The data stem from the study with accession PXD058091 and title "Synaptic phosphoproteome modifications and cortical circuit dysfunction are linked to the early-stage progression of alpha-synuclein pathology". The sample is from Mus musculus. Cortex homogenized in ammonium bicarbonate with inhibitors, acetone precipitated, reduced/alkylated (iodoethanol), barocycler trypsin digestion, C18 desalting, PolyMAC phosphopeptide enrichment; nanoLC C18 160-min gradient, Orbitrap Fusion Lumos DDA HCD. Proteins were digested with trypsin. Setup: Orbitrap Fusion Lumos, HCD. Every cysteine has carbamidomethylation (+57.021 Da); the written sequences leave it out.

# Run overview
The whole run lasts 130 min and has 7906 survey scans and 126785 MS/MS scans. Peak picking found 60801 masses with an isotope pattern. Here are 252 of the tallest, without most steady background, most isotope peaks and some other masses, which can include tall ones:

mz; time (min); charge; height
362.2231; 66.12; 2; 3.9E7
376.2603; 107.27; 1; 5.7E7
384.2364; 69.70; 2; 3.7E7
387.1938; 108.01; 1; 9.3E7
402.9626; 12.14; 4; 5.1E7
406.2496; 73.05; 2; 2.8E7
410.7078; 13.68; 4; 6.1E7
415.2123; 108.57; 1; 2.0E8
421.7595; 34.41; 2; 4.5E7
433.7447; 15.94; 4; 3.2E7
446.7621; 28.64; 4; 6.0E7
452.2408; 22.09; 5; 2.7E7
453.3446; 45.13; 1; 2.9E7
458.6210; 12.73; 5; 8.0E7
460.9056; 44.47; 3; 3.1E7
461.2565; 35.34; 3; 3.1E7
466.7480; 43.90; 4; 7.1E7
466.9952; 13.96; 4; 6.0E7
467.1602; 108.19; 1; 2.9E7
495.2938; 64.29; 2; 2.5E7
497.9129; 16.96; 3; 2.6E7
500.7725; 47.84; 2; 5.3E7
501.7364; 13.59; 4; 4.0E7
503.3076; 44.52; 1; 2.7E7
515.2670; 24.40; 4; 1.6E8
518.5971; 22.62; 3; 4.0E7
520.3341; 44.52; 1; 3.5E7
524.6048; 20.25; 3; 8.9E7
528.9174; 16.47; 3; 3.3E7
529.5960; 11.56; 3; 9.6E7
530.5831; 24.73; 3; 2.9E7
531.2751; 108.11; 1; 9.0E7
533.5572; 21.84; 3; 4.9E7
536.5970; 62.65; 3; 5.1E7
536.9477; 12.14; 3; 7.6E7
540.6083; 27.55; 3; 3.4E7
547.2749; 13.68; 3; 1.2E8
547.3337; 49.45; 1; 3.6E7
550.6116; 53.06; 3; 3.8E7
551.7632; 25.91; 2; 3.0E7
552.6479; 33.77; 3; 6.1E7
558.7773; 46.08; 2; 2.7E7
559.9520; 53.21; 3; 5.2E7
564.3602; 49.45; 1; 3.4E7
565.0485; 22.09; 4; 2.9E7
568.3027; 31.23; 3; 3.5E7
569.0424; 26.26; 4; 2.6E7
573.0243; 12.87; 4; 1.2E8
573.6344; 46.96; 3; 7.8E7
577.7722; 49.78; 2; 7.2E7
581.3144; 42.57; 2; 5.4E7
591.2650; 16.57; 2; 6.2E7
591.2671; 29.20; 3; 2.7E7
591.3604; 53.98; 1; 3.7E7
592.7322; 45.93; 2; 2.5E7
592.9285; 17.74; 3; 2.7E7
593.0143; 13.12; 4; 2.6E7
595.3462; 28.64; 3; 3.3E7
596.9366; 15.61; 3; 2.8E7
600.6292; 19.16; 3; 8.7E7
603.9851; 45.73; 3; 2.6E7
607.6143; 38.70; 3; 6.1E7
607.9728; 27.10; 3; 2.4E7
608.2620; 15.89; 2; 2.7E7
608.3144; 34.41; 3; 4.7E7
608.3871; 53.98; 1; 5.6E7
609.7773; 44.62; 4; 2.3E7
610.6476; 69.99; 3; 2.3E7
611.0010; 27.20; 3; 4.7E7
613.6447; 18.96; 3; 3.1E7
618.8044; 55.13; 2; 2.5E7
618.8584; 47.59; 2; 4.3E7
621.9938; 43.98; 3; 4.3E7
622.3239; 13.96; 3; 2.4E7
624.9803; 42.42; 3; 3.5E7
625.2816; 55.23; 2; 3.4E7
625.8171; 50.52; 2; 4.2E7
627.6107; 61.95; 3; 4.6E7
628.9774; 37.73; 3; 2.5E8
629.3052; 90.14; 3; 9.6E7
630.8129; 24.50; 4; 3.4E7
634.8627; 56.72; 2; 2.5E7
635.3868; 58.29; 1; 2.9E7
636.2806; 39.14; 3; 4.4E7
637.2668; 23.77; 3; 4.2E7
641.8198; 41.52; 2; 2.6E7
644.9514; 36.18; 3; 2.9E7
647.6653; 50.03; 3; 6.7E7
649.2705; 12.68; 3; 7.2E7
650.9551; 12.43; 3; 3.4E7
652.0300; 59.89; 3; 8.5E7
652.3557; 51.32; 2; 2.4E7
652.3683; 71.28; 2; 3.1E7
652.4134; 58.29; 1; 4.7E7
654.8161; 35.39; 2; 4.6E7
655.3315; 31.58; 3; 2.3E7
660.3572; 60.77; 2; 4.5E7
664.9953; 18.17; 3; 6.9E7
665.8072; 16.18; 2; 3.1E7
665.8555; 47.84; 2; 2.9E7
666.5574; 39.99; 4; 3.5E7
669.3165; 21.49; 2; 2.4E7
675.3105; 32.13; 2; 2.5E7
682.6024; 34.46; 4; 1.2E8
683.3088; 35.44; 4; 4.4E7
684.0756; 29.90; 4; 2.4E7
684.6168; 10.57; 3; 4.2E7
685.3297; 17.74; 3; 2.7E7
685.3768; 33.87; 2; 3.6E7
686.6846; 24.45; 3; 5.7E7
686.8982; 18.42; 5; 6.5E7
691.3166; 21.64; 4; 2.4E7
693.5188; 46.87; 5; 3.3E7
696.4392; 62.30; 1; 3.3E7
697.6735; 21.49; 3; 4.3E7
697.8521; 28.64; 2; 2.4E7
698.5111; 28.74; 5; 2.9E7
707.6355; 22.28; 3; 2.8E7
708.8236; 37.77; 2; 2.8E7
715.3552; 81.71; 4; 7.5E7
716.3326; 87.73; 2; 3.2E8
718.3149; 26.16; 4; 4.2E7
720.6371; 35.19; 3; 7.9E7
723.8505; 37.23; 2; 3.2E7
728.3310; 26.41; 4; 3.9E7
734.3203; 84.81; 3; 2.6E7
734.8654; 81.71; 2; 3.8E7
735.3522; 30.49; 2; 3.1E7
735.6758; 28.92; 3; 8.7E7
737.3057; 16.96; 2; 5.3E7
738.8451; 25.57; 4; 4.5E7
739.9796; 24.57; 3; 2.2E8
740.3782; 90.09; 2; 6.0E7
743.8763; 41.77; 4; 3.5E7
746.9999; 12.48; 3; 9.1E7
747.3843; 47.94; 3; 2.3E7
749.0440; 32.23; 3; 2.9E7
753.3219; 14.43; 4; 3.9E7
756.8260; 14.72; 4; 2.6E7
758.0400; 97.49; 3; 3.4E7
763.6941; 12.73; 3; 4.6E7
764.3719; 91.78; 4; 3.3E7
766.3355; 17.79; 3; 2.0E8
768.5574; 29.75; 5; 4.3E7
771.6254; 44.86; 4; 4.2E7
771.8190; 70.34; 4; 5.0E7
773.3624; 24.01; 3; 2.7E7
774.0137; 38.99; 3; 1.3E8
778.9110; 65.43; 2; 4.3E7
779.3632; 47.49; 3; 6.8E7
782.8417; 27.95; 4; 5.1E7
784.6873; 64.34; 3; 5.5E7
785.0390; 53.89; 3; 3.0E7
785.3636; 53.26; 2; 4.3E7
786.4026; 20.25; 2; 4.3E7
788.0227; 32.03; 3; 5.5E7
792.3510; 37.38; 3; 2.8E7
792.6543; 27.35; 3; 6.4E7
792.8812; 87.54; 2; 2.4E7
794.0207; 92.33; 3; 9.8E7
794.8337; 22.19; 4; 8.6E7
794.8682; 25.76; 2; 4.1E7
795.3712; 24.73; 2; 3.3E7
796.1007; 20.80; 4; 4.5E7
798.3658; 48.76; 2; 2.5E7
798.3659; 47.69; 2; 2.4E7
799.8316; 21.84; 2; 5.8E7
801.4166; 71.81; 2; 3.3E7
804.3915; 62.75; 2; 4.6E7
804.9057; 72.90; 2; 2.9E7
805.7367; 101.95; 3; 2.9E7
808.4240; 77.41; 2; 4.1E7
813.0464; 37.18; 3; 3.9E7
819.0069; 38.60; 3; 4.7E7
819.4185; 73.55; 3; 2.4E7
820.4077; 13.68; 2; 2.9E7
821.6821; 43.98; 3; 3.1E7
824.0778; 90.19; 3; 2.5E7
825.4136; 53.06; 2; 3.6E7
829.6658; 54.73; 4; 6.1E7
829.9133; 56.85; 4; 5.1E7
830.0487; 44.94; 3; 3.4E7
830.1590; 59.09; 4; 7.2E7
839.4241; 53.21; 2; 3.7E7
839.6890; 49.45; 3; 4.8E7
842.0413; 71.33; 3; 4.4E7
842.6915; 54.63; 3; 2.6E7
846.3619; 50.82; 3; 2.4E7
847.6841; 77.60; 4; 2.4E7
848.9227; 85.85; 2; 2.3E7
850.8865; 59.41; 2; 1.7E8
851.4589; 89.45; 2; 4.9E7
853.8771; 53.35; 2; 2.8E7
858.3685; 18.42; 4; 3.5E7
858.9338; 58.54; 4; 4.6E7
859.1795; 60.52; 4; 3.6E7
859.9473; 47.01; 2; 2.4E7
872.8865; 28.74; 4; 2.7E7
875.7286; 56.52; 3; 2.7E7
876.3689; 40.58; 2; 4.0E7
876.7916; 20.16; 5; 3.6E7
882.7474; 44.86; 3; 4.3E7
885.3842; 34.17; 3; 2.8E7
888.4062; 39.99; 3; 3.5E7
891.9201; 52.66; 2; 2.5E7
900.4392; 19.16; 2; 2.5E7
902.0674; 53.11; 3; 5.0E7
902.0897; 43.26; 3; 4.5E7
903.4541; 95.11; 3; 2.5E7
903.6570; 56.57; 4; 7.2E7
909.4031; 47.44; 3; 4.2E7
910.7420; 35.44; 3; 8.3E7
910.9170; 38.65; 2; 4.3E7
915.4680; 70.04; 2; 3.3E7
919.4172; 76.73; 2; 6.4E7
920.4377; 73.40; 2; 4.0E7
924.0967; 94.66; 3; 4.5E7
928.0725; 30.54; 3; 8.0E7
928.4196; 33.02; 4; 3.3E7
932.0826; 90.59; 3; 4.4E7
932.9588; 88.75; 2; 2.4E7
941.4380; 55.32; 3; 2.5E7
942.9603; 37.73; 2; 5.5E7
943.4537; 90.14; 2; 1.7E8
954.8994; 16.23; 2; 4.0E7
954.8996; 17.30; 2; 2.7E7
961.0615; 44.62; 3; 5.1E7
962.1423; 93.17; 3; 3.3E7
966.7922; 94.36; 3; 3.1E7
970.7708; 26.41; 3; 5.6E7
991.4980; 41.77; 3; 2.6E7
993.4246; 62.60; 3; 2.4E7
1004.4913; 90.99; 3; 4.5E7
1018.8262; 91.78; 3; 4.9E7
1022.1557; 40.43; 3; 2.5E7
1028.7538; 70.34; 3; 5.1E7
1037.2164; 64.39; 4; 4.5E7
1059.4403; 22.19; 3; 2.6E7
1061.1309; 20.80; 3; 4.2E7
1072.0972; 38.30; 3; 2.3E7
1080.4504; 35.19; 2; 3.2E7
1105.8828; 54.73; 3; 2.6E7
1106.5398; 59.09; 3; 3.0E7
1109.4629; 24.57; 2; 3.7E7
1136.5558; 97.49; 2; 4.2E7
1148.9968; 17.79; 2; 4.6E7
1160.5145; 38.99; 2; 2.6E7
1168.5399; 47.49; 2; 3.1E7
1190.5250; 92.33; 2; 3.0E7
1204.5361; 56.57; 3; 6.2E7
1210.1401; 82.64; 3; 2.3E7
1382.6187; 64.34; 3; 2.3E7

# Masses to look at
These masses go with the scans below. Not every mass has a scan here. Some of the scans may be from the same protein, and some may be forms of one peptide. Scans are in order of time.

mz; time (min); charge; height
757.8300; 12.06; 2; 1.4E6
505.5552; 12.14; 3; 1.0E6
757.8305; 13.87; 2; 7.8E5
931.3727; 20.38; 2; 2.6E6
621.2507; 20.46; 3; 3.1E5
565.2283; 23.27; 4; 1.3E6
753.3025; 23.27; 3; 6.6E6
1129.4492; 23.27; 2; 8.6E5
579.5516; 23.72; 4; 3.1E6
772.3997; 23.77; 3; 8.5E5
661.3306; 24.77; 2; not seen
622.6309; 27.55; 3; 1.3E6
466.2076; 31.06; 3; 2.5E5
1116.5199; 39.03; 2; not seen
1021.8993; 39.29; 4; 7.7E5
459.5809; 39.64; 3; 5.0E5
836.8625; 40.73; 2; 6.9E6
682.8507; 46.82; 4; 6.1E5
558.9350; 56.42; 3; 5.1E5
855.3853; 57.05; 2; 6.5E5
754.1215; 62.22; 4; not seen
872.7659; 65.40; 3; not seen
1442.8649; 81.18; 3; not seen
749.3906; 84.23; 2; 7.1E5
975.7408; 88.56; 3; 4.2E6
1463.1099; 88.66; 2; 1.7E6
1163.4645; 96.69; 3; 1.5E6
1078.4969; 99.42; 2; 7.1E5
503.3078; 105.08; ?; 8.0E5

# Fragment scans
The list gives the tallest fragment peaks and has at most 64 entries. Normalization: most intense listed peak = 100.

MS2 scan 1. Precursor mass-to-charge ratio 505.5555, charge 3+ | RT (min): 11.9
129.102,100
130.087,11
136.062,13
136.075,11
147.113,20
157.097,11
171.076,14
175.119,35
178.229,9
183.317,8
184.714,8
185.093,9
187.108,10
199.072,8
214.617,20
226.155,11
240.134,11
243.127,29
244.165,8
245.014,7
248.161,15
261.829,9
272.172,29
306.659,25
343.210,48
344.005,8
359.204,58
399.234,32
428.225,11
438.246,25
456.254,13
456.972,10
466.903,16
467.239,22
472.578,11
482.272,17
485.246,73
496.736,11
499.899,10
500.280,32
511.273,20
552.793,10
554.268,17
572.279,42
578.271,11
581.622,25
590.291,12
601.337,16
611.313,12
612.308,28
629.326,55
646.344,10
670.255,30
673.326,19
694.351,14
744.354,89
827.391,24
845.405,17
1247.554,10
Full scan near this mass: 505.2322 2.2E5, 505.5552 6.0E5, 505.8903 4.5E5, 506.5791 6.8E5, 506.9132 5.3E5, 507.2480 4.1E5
Annotation: y1 +R = 175.12, y3 +PS = 359.20, y6 +SGS[Phospho] = 670.26, b3 +RLE = 399.23, b4 +T = 500.28, b5 +E = 629.33, b6 +D = 744.35, b7 +T = 845.41, y4-H3PO4 = 428.23, y4-H3PO4++ = 214.62, y5-H3PO4 = 485.25, y5-H3PO4++ = 243.13, y6-H3PO4 = 572.28, y7-H3PO4 = 673.33, b4-H2O = 482.27, b5-H2O = 611.31, b7-H2O = 827.39, b11-H3PO4++ = 578.27, PS-CO internal = 157.10, PS internal = 185.09
Sequences that fit:
1. RLETEDTSGS[Phospho]PSR, probability 99%
From: Lamin-B2 (Lmnb2, P21619)

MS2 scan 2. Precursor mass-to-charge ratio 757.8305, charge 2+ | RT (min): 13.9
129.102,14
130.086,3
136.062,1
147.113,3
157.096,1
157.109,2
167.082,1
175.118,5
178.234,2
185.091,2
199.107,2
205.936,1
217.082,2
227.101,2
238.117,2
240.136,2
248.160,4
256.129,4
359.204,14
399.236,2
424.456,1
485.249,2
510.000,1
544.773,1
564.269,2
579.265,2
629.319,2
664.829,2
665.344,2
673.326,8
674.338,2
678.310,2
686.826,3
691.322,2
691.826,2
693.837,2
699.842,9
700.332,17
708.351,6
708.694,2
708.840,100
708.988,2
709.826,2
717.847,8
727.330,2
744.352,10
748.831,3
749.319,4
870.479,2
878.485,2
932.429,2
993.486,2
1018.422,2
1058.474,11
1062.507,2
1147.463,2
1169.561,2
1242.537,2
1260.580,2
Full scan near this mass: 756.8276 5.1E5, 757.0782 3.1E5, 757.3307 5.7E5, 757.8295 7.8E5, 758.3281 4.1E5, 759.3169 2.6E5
The same neutral mass as scan 1, in a different charge state, but 2 min later. Shared peaks include that scan's b3, b5, b6, y1 and y3.
Annotation: y1 +R = 175.12, y3 +PS = 359.20, b3 +RLE = 399.24, b5 +TE = 629.32, b6 +D = 744.35, b8 +TS = 932.43, y1-H2O = 157.11, y5-H3PO4 = 485.25, y7-H3PO4 = 673.33, y12-H3PO4 = 1260.58, b6-NH3 = 727.33, b10-H3PO4 = 1058.47, p-H3PO4++ = 708.84, p-H2O++ = 748.83, p-NH3++ = 749.32, PS-CO internal = 157.10, PS-H2O internal = 167.08, PS internal = 185.09, DT internal = 217.08
Sequences that fit:
1. RLETEDTSGS[Phospho]PSR, probability 98%
From: Lamin-B2 (Lmnb2, P21619)

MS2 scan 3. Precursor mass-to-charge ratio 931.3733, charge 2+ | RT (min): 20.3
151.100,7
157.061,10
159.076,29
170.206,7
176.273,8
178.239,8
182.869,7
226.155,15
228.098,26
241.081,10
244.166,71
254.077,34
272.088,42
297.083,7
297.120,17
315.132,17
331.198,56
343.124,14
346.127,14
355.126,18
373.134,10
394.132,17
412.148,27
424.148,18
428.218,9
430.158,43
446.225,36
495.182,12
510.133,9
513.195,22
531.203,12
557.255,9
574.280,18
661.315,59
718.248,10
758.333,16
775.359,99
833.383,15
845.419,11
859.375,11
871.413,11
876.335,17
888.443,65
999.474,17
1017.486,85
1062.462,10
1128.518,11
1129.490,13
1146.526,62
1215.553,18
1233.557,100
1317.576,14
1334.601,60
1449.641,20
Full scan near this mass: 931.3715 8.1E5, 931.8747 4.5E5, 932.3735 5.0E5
Annotation: y2 +PK = 244.17, y3 +S = 331.20, y4 +D = 446.23, y5 +Q = 574.28, y6 +S = 661.32, y7 +N = 775.36, y8 +L = 888.44, y9 +E = 1017.49, y10 +E = 1146.53, y11 +S = 1233.56, y12 +T = 1334.60, y13 +D = 1449.64, b2 +SA = 159.08, y2-H2O = 226.16, y4-H2O = 428.22, y5-NH3 = 557.26, y7-NH3 = 758.33, y8-NH3 = 871.41, y9-H2O = 999.47, y10-H2O = 1128.52, y11-H2O = 1215.55, y12-NH3 = 1317.58, b3-H3PO4 = 228.10, b4-H3PO4 = 315.13, b5-H3PO4 = 430.16, b6-H3PO4 = 531.20, SEE internal = 346.13
Sequences that fit:
1. SAS[Phospho]SDTSEELNSQDSPK, probability 85%
2. SASS[Phospho]DTSEELNSQDSPK, probability 10%
From: Na(+)/H(+) exchange regulatory cofactor NHE-RF1 (Nherf1, P70441)

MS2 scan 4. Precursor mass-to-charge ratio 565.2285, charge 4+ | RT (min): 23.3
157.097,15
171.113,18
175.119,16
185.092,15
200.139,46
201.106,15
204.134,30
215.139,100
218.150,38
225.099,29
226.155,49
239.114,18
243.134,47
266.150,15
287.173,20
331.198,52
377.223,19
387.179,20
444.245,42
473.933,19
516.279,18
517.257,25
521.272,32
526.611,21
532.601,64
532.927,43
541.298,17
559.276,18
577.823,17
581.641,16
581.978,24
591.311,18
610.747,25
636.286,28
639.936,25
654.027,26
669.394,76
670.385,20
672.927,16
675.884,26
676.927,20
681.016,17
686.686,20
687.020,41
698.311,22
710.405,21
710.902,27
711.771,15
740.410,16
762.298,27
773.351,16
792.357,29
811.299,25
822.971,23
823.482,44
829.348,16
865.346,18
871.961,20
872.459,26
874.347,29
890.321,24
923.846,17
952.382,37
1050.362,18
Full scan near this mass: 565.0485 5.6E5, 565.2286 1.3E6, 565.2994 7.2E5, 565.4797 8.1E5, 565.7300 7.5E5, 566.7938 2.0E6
Annotation: y3 +PSK = 331.20, y9 = 1050.36, b2 +LE = 243.13, y3-H2O++ = 157.10, y8-H3PO4 = 792.36, y9-H3PO4 = 952.38, y11-H3PO4++ = 610.75, y13-H3PO4++ = 711.77, y14-H3PO4++ = 762.30, y16-H3PO4++ = 874.35, a2 = 215.14
Sequences that fit:
1. LEAVSHTSDMHCGYGDS[Phospho]PSK, probability 90%
From: Adenylyl cyclase-associated protein 1 (Cap1, P40124)

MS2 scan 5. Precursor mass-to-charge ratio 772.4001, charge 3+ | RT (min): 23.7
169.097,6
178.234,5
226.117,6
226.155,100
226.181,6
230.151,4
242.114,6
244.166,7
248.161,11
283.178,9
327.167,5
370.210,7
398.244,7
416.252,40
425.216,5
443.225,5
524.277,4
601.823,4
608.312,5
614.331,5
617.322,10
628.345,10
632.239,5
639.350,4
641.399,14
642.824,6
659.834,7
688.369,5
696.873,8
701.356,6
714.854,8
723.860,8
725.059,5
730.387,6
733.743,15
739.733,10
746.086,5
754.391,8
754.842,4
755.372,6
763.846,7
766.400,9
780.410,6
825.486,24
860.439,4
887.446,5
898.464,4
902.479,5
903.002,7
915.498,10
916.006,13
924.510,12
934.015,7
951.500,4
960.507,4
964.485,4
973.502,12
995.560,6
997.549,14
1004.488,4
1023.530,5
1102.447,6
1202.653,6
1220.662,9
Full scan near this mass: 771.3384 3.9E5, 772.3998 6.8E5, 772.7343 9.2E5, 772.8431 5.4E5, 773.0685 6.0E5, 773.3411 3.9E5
Annotation: y2 +TK = 248.16, y4 +PA = 416.25, y6 +PK = 641.40, y8 +PS = 825.49, y12++ = 659.83, y18++ = 973.50, b3 +SGP = 242.11, b4 +K = 370.21, b6 +PF = 614.33, b7 +S = 701.36, b10 +APK = 997.55, y2-H2O = 230.15, y4-H2O = 398.24, y10-H3PO4 = 995.56, y12-H3PO4 = 1220.66, y18-H3PO4++ = 924.51, y18-H2O++ = 964.49, b8-H2O = 754.39, b8-NH3 = 755.37, b14-H3PO4++ = 696.87, p-H3PO4+++ = 739.73, p-H2O+++ = 766.40, AP internal = 169.10, PQ internal = 226.12, PK internal = 226.16, GPK internal = 283.18, PQT internal = 327.17, PKPFSA internal = 628.35
Sequences that fit:
1. SGPKPFSAPKPQTS[Phospho]PSPKPATK, probability 90%
2. SGPKPFSAPKPQT[Phospho]SPSPKPATK, probability 5%
From: Adenylyl cyclase-associated protein 1 (Cap1, P40124)

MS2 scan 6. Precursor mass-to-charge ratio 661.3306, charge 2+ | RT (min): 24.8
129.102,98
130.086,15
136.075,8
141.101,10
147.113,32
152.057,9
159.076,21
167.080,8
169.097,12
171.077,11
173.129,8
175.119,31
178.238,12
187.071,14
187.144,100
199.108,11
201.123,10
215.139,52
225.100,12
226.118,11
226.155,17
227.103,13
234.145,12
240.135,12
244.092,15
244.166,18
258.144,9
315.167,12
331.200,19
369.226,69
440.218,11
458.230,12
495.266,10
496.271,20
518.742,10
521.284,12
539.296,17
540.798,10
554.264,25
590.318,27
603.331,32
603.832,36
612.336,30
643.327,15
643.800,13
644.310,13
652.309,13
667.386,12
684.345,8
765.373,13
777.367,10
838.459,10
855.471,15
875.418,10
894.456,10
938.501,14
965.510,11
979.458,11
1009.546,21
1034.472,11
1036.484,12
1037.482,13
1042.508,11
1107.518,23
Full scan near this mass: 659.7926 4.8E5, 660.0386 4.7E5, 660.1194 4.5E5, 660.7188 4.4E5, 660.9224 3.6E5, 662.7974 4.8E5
Annotation: y1 +R = 175.12, y3 +PP = 369.23, y6 +KTS[Phospho] = 765.37, y8 +DV = 979.46, y9 +G = 1036.48, y9++ = 518.74, y10 +A = 1107.52, y10++ = 554.26, b2 +TL = 215.14, b5 +AGD = 458.23, y5-H3PO4 = 539.30, y9-H3PO4 = 938.50, y10-H3PO4 = 1009.55, b5-H2O = 440.22, b7-H2O = 667.39, a2 = 187.14, p-H3PO4++ = 612.34, AGD internal = 244.09, y9 13C = 1037.48
Sequences that fit:
1. TLAGDVKTS[Phospho]PPR, probability 95%
From: AKT-interacting protein (Aktip, Q64362)

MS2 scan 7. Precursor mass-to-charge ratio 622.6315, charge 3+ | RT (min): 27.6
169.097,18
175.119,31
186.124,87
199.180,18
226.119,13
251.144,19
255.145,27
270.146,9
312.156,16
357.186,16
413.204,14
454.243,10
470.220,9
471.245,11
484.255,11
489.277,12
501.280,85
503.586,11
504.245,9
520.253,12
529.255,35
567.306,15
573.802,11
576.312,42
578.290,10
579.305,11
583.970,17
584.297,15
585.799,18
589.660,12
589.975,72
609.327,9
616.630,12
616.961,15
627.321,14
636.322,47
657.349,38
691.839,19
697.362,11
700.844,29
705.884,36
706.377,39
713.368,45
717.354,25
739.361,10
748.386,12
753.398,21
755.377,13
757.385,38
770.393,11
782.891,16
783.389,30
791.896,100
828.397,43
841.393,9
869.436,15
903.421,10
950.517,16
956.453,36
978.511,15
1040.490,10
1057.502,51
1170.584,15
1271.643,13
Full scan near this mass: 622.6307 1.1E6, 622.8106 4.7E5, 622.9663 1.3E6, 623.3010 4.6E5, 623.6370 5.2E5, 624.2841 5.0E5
Annotation: y1 +R = 175.12, y4 +NTV = 489.28, y5 +S = 576.31, y6 +H = 713.37, y6++ = 357.19, y7 +D = 828.40, y8 +Q = 956.45, y9 +T = 1057.50, y9++ = 529.26, y10 +L = 1170.58, y10++ = 585.80, y11 +T = 1271.64, y11++ = 636.32, y12++ +E = 700.84, y13++ +L = 757.39, b2 +GK = 186.12, y8-NH3++ = 470.22, y9-H2O++ = 520.25, y11-H2O++ = 627.32, y12-H2O++ = 691.84, y13-H2O++ = 748.39, y14-H3PO4++ = 791.90, b2-NH3 = 169.10, b3-H3PO4 = 255.15, p-H3PO4+++ = 589.98, p-H2O+++ = 616.63, p-NH3+++ = 616.96
Sequences that fit:
1. GKS[Phospho]LETLTQDHSNTVR, probability 98%
From: Sodium leak channel NALCN (Nalcn, Q8BXR5)

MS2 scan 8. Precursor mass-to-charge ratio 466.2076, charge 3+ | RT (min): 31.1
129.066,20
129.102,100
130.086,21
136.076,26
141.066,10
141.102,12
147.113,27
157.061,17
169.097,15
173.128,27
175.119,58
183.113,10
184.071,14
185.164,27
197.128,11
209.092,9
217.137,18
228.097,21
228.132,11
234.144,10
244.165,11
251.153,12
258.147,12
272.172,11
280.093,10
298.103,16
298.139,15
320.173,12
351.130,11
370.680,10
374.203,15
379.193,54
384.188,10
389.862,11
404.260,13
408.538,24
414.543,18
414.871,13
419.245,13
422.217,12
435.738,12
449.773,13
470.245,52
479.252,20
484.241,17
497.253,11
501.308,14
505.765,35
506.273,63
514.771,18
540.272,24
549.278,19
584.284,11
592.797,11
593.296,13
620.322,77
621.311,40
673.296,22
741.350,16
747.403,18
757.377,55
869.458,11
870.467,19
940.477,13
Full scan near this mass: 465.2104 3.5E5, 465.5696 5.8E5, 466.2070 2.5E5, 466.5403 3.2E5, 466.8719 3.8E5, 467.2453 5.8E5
Annotation: y1 +R = 175.12, y3 +LM = 419.25, y4 +S = 506.27, y5 +N = 620.32, y6 +H = 757.38, y6++ = 379.19, y7 +L = 870.47, y7++ = 435.74, y8++ +S = 479.25, y9++ +A = 514.77, y6-NH3++ = 370.68, y8-NH3 = 940.48, y8-H2O++ = 470.25, y9-H2O++ = 505.77, y10-H3PO4++ = 549.28, y11-H3PO4++ = 592.80, y12-H3PO4++ = 621.31, b3-H2O = 184.07, LH internal = 251.15, y11-H3PO4++ 13C = 593.30
Sequences that fit:
1. GGSS[Phospho]ASLHNSLMR, probability 60%
2. GGSSAS[Phospho]LHNSLMR, probability 20%
3. GGS[Phospho]SASLHNSLMR, probability 15%
From: Sodium/potassium/calcium exchanger 2 (Slc24a2, Q8BUN9)

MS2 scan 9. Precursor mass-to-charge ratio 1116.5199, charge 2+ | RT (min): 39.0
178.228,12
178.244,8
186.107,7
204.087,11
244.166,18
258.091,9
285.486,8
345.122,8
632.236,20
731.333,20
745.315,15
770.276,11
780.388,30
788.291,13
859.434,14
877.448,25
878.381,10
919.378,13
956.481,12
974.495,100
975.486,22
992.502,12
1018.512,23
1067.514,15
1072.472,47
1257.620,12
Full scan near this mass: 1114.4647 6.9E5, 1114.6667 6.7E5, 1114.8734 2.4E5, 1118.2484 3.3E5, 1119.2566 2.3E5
Annotation: y2 +PK = 244.17, y8 = 878.38, y10 +PP = 1072.47, b9 = 919.38, b12 +LKP = 1257.62, y8-H3PO4 = 780.39, y9-H3PO4 = 877.45, y10-H3PO4 = 974.50, b8-H2O = 788.29, p-H3PO4++ = 1067.51, PC internal = 258.09, SPC internal = 345.12, PCSTGE internal = 632.24
Sequences that fit:
1. SSPCSTGEILKPPPPSEGS[Phospho]PK, probability 70%
2. SSPCSTGEILKPPPPS[Phospho]EGSPK, probability 20%
From: Calmodulin-regulated spectrin-associated protein 3 (Camsap3, Q80VC9)

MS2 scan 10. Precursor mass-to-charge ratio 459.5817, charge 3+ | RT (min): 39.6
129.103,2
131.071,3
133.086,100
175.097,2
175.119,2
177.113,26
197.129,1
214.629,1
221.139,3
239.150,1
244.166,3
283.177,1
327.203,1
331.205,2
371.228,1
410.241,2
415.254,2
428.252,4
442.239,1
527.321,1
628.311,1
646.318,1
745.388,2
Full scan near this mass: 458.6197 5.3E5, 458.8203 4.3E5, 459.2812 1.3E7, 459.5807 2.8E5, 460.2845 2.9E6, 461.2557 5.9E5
Annotation: y2 +PK = 244.17, b3 +KPT = 327.20, b4 +T = 428.25, b4++ = 214.63, y1-H2O = 129.10, b4-H2O = 410.24
Sequences that fit:
1. KPTTPKKGGGT[Phospho]PK, probability 85%
2. KPTT[Phospho]PKKGGGTPK, probability 5%
From: Calmodulin-regulated spectrin-associated protein 3 (Camsap3, Q80VC9)

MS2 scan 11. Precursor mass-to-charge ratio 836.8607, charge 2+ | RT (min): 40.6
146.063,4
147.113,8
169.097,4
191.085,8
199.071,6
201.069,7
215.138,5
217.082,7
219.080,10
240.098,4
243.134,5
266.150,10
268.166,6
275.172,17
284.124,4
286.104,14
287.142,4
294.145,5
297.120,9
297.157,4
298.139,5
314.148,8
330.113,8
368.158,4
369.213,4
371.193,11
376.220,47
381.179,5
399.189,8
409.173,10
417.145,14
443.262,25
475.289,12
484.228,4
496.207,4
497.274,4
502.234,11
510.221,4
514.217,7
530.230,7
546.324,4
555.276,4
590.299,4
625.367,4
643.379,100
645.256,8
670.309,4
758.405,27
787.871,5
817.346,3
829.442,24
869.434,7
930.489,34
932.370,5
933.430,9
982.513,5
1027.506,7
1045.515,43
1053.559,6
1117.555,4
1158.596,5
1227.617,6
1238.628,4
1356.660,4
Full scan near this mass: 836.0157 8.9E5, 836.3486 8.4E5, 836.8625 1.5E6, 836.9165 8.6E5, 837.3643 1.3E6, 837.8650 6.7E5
Annotation: y1 +K = 147.11, y3 +GA = 275.17, y4 +T = 376.22, y5 +V = 475.29, y6 +A = 546.32, y7 +P = 643.38, y8 +D = 758.41, y9 +A = 829.44, y10 +T = 930.49, y11 +D = 1045.52, y12 +L = 1158.60, b2 +MS = 219.08, y7-H2O = 625.37, y8-NH3++ = 371.19, y11-H2O = 1027.51, y13-H3PO4 = 1227.62, y14-H3PO4 = 1356.66, b2-H2O = 201.07, b3-H2O = 330.11, b4-H3PO4 = 417.15, b5-H3PO4 = 530.23, b6-H3PO4 = 645.26, b8-H3PO4 = 817.35, b9-H3PO4 = 932.37, a2 = 191.09, p-H3PO4++ = 787.87, PA internal = 169.10, SE-H2O internal = 199.07, SE internal = 217.08, PAV internal = 268.17, ADP internal = 284.12, PAVT internal = 369.21, PAVTGA internal = 497.27
Sequences that fit:
1. MSES[Phospho]LDTADPAVTGAK, probability 95%
2. MS[Phospho]ESLDTADPAVTGAK, probability 5%
From: Ras-related protein Rab-3A (Rab3a, P63011)
Likely interfering peptide: LEQGQAIDDLM[Oxidation]PAQK/2 at m/z 836.92, with b2 = 243.13, y4 = 443.26, y5 = 590.30, y8 = 933.43, y10 = 1117.56

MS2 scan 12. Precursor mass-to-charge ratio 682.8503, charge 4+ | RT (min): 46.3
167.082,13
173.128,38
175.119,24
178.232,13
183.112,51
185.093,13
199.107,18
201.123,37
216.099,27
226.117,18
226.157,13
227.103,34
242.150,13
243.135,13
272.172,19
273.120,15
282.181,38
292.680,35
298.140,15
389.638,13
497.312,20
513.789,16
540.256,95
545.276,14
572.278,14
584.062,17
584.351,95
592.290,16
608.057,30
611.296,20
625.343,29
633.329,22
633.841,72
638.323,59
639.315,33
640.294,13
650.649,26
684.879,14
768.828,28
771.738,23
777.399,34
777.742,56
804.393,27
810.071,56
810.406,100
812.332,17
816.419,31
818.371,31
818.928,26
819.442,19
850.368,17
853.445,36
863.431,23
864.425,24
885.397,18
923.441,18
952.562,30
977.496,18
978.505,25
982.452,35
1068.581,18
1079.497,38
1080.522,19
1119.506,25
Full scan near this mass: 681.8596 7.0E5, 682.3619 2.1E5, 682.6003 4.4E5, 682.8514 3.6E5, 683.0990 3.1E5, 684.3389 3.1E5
Annotation: y1 +R = 175.12, y2 +P = 272.17, y5 +PSK = 584.35, y5++ = 292.68, y9 = 952.56, y16++ = 818.93, y23+++ = 810.07, b2 +VT = 201.12, y17-H3PO4++ = 853.45, b2-H2O = 183.11, b3-H2O = 282.18, a2 = 173.13, PEA internal = 298.14, y23+++ 13C = 810.41
Sequences that fit:
1. VTVPEAQAKS[Phospho]PTAGDKDGPTLPSKPR isolated at M+1, probability 75%
2. VTVPEAQAKSPT[Phospho]AGDKDGPTLPSKPR isolated at M+1, probability 10%
3. something unlisted, probability 15%
From: Sodium/potassium/calcium exchanger 2 (Slc24a2, Q8BUN9)

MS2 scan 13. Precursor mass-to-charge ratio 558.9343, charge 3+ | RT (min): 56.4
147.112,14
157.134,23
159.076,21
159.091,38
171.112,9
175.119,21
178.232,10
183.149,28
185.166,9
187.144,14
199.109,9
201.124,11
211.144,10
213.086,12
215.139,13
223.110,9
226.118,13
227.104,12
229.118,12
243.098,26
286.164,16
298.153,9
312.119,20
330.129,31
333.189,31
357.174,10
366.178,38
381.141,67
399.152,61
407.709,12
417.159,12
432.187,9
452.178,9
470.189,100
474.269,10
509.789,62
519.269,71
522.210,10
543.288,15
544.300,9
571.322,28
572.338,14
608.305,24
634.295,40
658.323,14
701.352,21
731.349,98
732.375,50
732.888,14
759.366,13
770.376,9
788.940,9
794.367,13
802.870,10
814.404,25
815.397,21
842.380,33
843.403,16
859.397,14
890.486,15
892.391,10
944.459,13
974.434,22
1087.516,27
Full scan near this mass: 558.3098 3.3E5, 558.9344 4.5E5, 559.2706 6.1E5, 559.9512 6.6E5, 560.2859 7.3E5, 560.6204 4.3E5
Annotation: y1 +R = 175.12, y3 +TG = 333.19, y4 +W = 519.27, y5 +D = 634.30, y6 +P = 731.35, y6++ = 366.18, y8 +DQ = 974.43, y9 +L = 1087.52, y10++ +K = 608.31, b2 +AS = 159.08, y6-H2O++ = 357.17, y7-NH3 = 842.38, imm. W = 159.09
Sequences that fit:
1. ASDWKLDQPDWTGR, probability 99%
From: Adaptin ear-binding coat-associated protein 1 (Necap1, Q9CR95)

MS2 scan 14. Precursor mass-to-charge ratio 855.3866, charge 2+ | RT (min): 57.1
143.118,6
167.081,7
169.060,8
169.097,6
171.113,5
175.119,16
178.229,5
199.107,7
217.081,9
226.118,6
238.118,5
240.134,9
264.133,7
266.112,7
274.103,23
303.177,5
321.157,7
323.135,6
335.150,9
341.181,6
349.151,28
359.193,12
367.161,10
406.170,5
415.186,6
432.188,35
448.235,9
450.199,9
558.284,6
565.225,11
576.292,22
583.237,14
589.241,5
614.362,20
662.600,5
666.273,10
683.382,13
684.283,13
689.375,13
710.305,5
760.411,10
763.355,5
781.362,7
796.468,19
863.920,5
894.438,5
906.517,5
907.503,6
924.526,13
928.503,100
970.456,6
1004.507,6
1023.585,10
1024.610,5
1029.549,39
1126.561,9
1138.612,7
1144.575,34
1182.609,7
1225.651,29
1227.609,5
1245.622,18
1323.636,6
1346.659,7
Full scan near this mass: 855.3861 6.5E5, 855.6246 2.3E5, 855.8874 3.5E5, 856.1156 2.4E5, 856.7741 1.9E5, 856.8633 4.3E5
Annotation: y1 +R = 175.12, y2 +C = 335.15, y3 +I = 448.24, y4 +Q = 576.29, y5 +I = 689.38, y6 +A = 760.41, y8 +PA = 928.50, y9 +T = 1029.55, y10 +D = 1144.58, y11 +T = 1245.62, y12 +T = 1346.66, y4-H2O = 558.28, y10-H2O = 1126.56, y11-H2O = 1227.61, b2-H3PO4 = 169.06, b3-H3PO4 = 266.11, b4-H3PO4 = 367.16, b6-H3PO4 = 583.24, b7-H3PO4 = 684.28, PA internal = 169.10, PT-CO internal = 171.11, PT internal = 199.11, TD internal = 217.08, PAA internal = 240.13, TPAA internal = 341.18
Sequences that fit:
1. [Acetyl]-S[Phospho]GPTTDTPAAIQICR, probability 98%
From: Isoform A of Cytosolic acyl coenzyme A thioester hydrolase (Acot7, Q91V12-2) (or a close relative)

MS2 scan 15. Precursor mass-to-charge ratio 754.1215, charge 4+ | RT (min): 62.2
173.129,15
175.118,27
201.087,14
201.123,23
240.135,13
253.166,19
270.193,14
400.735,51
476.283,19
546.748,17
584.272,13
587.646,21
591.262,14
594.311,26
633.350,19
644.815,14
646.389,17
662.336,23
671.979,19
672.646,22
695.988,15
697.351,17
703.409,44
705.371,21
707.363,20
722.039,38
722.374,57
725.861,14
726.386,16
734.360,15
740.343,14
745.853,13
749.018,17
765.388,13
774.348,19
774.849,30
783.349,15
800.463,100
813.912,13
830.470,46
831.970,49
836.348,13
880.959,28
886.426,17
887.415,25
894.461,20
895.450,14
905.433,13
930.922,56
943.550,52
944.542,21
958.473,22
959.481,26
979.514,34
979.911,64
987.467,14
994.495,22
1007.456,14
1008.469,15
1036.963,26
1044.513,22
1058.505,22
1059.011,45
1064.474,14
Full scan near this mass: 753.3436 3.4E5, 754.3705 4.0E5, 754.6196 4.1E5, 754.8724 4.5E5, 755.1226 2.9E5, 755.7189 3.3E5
Annotation: y1 +R = 175.12, y4 +LTS = 476.28, y6 +GL = 646.39, y7 +G = 703.41, y8 +P = 800.46, y8++ = 400.74, y20+++ = 726.39, b17++ = 1007.46, b17+++ = 671.98, b17-H3PO4++ = 958.47
Sequences that fit:
1. AT[Phospho]ERPMAQHSSRPELLEAEPGGLLTSR, probability 35%
2. ATERPMAQHS[Phospho]SRPELLEAEPGGLLTSR, probability 30%
3. ATERPMAQHSS[Phospho]RPELLEAEPGGLLTSR, probability 25%
From: Transmembrane protein 25 (Tmem25, Q9DCF1)

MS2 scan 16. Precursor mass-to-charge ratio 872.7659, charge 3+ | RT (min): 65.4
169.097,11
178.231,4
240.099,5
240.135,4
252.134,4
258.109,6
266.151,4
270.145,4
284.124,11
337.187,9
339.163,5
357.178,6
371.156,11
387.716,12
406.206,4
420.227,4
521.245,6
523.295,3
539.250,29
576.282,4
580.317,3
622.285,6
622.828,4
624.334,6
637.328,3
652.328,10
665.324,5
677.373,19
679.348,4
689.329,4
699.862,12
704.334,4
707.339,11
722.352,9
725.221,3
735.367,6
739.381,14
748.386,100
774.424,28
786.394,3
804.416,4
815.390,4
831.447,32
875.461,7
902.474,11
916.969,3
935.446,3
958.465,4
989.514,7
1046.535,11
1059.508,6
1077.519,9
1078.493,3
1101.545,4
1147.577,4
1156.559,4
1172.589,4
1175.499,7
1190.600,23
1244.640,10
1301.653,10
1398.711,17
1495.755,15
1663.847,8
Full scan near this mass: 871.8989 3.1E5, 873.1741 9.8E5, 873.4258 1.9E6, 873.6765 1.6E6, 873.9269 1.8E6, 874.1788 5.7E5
Annotation: y7 = 774.42, y7++ = 387.72, y8 +Q = 902.47, y9 +S = 989.51, y12 +SPQ = 1301.65, y13 +P = 1398.71, y13++ = 699.86, a3 = 270.15
Sequences that fit:
1. AQ[Deamidated]PQS[Phospho]LAQLLSPSPQSQLGICGVR, probability 15%
2. AQPQ[Deamidated]S[Phospho]LAQLLSPSPQSQLGICGVR, probability 10%
3. AQPQSLAQLLS[Phospho]PSPQSQLGICGVR isolated at M+1, probability 5%
4. something unlisted, probability 70%
From: Spermatogenesis associated 31 subfamily D, member 1A (Spata31d1a, E9QA35), if the peptide is right

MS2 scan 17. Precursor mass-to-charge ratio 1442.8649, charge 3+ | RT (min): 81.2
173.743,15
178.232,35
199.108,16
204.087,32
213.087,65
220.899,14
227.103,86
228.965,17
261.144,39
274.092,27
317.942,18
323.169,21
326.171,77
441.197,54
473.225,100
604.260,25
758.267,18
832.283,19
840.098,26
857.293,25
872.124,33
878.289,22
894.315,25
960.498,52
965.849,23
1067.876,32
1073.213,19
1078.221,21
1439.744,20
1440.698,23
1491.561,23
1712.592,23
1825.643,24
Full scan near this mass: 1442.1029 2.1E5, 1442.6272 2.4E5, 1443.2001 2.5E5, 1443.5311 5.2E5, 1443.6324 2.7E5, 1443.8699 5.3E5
Annotation: y2 +LE = 261.14, y4 +PD = 473.23, y5 +M = 604.26, b7 = 894.32, b15 = 1712.59, b16 +L = 1825.64, DLP internal = 326.17, PEVD internal = 441.20
Sequences that fit:
1. FSEM[Oxidation]MDHMGGDEDVDLPEVDGADDDSQDS[Phospho]DDEKMPDLE, probability 30%
2. FSEM[Oxidation]MDHMGGDEDVDLPEVDGADDDS[Phospho]QDSDDEKMPDLE, probability 15%
3. FSEMM[Oxidation]DHMGGDEDVDLPEVDGADDDS[Phospho]QDSDDEKMPDLE, probability 15%
4. something unlisted, probability 40%
From: Prostaglandin E synthase 3 (Ptges3, Q9R0Q7), if the peptide is right

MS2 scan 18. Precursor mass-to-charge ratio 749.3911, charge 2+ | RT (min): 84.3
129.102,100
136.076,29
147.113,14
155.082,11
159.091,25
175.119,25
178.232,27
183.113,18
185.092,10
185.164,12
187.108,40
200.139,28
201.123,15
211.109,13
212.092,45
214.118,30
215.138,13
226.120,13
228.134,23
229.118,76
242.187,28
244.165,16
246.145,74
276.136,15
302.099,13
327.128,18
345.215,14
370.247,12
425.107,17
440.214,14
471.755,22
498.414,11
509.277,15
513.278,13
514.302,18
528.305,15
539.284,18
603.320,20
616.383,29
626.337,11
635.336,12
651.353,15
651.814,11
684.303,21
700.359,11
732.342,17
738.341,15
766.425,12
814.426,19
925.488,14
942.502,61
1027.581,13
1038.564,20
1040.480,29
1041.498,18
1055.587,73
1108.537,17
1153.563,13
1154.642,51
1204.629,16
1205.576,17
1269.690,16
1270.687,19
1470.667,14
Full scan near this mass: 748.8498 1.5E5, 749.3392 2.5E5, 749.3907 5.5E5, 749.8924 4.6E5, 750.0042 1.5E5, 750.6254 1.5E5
Annotation: y2 +NL = 246.15, y3 +V = 345.22, b2 +LK = 242.19, b3 +Q = 370.25, b5 +FV = 616.38, b8 +S[Phospho]QE = 1040.48, b9 +L = 1153.56, y2-H2O = 228.13, y2-NH3 = 229.12, b8-H3PO4 = 942.50, b8-H3PO4++ = 471.76, b9-H3PO4 = 1055.59, b9-H3PO4++ = 528.31, b10-H3PO4 = 1154.64, S[Phospho]QE internal = 425.11
Sequences that fit:
1. LKQFVS[Phospho]QELVNL, probability 99%
From: Alpha/beta hydrolase domain-containing protein 17B (Abhd17b, Q7M759)

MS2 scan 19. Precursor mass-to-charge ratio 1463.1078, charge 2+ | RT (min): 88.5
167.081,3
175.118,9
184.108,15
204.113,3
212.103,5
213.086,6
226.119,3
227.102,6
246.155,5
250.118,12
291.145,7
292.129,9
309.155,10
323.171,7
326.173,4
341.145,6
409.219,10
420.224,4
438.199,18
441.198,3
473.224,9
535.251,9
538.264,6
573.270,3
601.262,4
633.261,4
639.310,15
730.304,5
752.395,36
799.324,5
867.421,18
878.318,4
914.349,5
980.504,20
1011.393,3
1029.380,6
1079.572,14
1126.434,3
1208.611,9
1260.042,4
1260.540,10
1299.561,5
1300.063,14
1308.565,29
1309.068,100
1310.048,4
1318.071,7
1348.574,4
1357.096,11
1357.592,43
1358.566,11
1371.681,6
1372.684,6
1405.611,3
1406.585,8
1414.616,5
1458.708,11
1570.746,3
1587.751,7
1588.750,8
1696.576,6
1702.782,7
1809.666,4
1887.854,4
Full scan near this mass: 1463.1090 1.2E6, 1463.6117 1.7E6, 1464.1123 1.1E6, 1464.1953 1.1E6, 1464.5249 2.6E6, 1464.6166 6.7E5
Annotation: y1 +R = 175.12, y2 +A = 246.16, y3 +Y = 409.22, y4 +E = 538.26, y5 +T = 639.31, y6 +L = 752.40, y7 +D = 867.42, y8 +L = 980.50, y9 +V = 1079.57, y10 +E = 1208.61, y11 +Y = 1371.68, y12 +S = 1458.71, y13 +E = 1587.75, y14 +D = 1702.78, b2 +NP = 212.10, b3 +P = 309.16, y21-H3PO4++ = 1260.04, y22-H3PO4++ = 1308.57, y23-H3PO4++ = 1357.10, b3-H2O = 291.15, b3-NH3 = 292.13, a2 = 184.11, PQ internal = 226.12, PPQ internal = 323.17, PQD internal = 341.15, PPPQ internal = 420.22, PPQD internal = 438.20, PPPQD internal = 535.25, PPQDY internal = 601.26, PPQDYE internal = 730.30, y21-H3PO4++ 13C = 1260.54, y11 13C = 1372.68, y13 13C = 1588.75
Sequences that fit:
1. NPPPQDYES[Phospho]DDESYEVLDLTEYAR, probability 99%
From: FUN14 domain-containing protein 1 (Fundc1, Q9DB70)

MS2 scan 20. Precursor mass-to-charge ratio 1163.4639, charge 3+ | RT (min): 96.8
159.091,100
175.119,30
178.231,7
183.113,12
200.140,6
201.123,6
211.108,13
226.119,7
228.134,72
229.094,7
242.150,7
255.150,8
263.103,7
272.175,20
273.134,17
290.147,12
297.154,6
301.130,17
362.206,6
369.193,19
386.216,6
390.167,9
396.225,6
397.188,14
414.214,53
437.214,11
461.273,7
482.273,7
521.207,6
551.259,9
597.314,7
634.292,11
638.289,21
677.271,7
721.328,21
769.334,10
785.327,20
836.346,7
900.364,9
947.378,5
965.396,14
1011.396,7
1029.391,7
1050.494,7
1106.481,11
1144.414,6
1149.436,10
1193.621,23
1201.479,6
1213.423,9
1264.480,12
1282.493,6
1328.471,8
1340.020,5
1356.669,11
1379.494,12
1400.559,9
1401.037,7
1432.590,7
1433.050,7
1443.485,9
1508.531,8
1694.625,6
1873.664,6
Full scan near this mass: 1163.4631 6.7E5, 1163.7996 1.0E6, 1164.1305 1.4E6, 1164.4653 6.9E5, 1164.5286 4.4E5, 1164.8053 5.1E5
Annotation: y1 +R = 175.12, y2 +D = 290.15, y3 +F = 437.21, y4 +N = 551.26, y5 +S = 638.29, y6 +M[Oxidation] = 785.33, y7 +D = 900.36, y8 +E = 1029.39, y9 +D = 1144.41, b2 +LN = 228.13, b3 +W = 414.21, y6-CH4SO = 721.33, y8-CH4SO = 965.40, y8-H2O = 1011.40, y10-H3PO4 = 1213.42, y11-H3PO4 = 1328.47, y12-H3PO4 = 1443.49, y15-H3PO4 = 1873.66, y21-H2O++ = 1379.49, b2-NH3 = 211.11, b3-NH3 = 397.19, b5-NH3 = 597.31, a2 = 200.14, a3 = 386.22, LS-H2O internal = 183.11, LS internal = 201.12, NN internal = 229.09, DF internal = 263.10, NW-CO internal = 273.13, NW internal = 301.13, imm. W = 159.09
Sequences that fit:
1. LNWLSVDFNNWKDWEDDS[Phospho]DEDM[Oxidation]SNFDR, probability 99%
From: Prostaglandin E synthase 3 (Ptges3, Q9R0Q7)

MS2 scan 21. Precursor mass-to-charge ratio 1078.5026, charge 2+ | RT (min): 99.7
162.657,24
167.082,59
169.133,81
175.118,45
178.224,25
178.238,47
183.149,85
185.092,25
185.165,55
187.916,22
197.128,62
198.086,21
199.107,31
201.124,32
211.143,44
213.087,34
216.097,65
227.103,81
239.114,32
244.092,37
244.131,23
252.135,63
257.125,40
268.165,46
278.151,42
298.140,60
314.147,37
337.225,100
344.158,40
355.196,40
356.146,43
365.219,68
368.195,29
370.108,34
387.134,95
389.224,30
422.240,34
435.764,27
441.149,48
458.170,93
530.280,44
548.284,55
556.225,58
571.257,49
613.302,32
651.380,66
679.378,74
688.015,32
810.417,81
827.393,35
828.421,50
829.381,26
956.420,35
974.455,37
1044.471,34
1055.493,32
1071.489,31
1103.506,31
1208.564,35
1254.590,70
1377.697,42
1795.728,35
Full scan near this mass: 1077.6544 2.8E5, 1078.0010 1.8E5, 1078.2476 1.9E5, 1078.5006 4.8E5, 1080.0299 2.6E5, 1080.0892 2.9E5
Annotation: none made
Sequences that fit: none found

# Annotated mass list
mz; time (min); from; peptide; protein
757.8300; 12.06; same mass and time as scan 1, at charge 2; RLETEDTSGS[Phospho]PSR; Lmnb2
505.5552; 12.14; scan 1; RLETEDTSGS[Phospho]PSR; Lmnb2
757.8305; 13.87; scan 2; RLETEDTSGS[Phospho]PSR; Lmnb2
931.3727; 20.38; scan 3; SAS[Phospho]SDTSEELNSQDSPK (site uncertain); Nherf1
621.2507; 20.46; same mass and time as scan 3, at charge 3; SAS[Phospho]SDTSEELNSQDSPK (site uncertain); Nherf1
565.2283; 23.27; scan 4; LEAVSHTSDMHCGYGDS[Phospho]PSK; Cap1
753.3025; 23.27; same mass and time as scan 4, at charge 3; LEAVSHTSDMHCGYGDS[Phospho]PSK; Cap1
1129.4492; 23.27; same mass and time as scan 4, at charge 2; LEAVSHTSDMHCGYGDS[Phospho]PSK; Cap1
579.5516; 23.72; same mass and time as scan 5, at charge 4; SGPKPFSAPKPQTS[Phospho]PSPKPATK (site uncertain); Cap1
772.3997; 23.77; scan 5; SGPKPFSAPKPQTS[Phospho]PSPKPATK (site uncertain); Cap1
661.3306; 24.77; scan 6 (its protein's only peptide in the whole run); TLAGDVKTS[Phospho]PPR; Aktip (rests on one peptide)
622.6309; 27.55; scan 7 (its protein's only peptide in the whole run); GKS[Phospho]LETLTQDHSNTVR; Nalcn (rests on one peptide)
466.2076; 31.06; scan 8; GGSS[Phospho]ASLHNSLMR (site uncertain); Slc24a2
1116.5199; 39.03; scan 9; SSPCSTGEILKPPPPSEGS[Phospho]PK (site uncertain); Camsap3
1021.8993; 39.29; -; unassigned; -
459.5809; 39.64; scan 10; KPTTPKKGGGT[Phospho]PK (site uncertain); Camsap3
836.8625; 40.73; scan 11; MSES[Phospho]LDTADPAVTGAK (site uncertain); Rab3a
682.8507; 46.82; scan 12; VTVPEAQAKS[Phospho]PTAGDKDGPTLPSKPR isolated at M+1 (site uncertain); Slc24a2
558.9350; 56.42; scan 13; ASDWKLDQPDWTGR; Necap1
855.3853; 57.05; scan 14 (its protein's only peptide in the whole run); [Acetyl]-S[Phospho]GPTTDTPAAIQICR; Acot7 (or a close relative) (rests on one peptide)
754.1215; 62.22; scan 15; AT[Phospho]ERPMAQHSSRPELLEAEPGGLLTSR (site uncertain); Tmem25
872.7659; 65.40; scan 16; AQ[Deamidated]PQS[Phospho]LAQLLSPSPQSQLGICGVR (only a guess); Spata31d1a, if the peptide is right
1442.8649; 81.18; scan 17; FSEM[Oxidation]MDHMGGDEDVDLPEVDGADDDSQDS[Phospho]DDEKMPDLE (only a guess); Ptges3, if the peptide is right
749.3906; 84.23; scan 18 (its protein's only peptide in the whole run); LKQFVS[Phospho]QELVNL; Abhd17b (rests on one peptide)
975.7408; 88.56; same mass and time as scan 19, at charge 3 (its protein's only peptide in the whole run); NPPPQDYES[Phospho]DDESYEVLDLTEYAR; Fundc1 (rests on one peptide)
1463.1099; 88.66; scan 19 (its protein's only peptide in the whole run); NPPPQDYES[Phospho]DDESYEVLDLTEYAR; Fundc1 (rests on one peptide)
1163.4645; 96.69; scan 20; LNWLSVDFNNWKDWEDDS[Phospho]DEDM[Oxidation]SNFDR; Ptges3
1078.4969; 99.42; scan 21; unassigned; -
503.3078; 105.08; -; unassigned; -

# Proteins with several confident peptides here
- Scans 4 and 5: 2 peptides of Adenylyl cyclase-associated protein 1 (Cap1, P40124). These scans cover residues 18-37 and 294-315 of its 474 residues.
- Scans 8 and 12: 2 peptides of Sodium/potassium/calcium exchanger 2 (Slc24a2, Q8BUN9). These scans cover residues 303-328 and 332-344 of its 666 residues.
- Scans 9 and 10: 2 peptides of Calmodulin-regulated spectrin-associated protein 3 (Camsap3, Q80VC9). These scans cover residues 530-550 and 1240-1252 of its 1252 residues.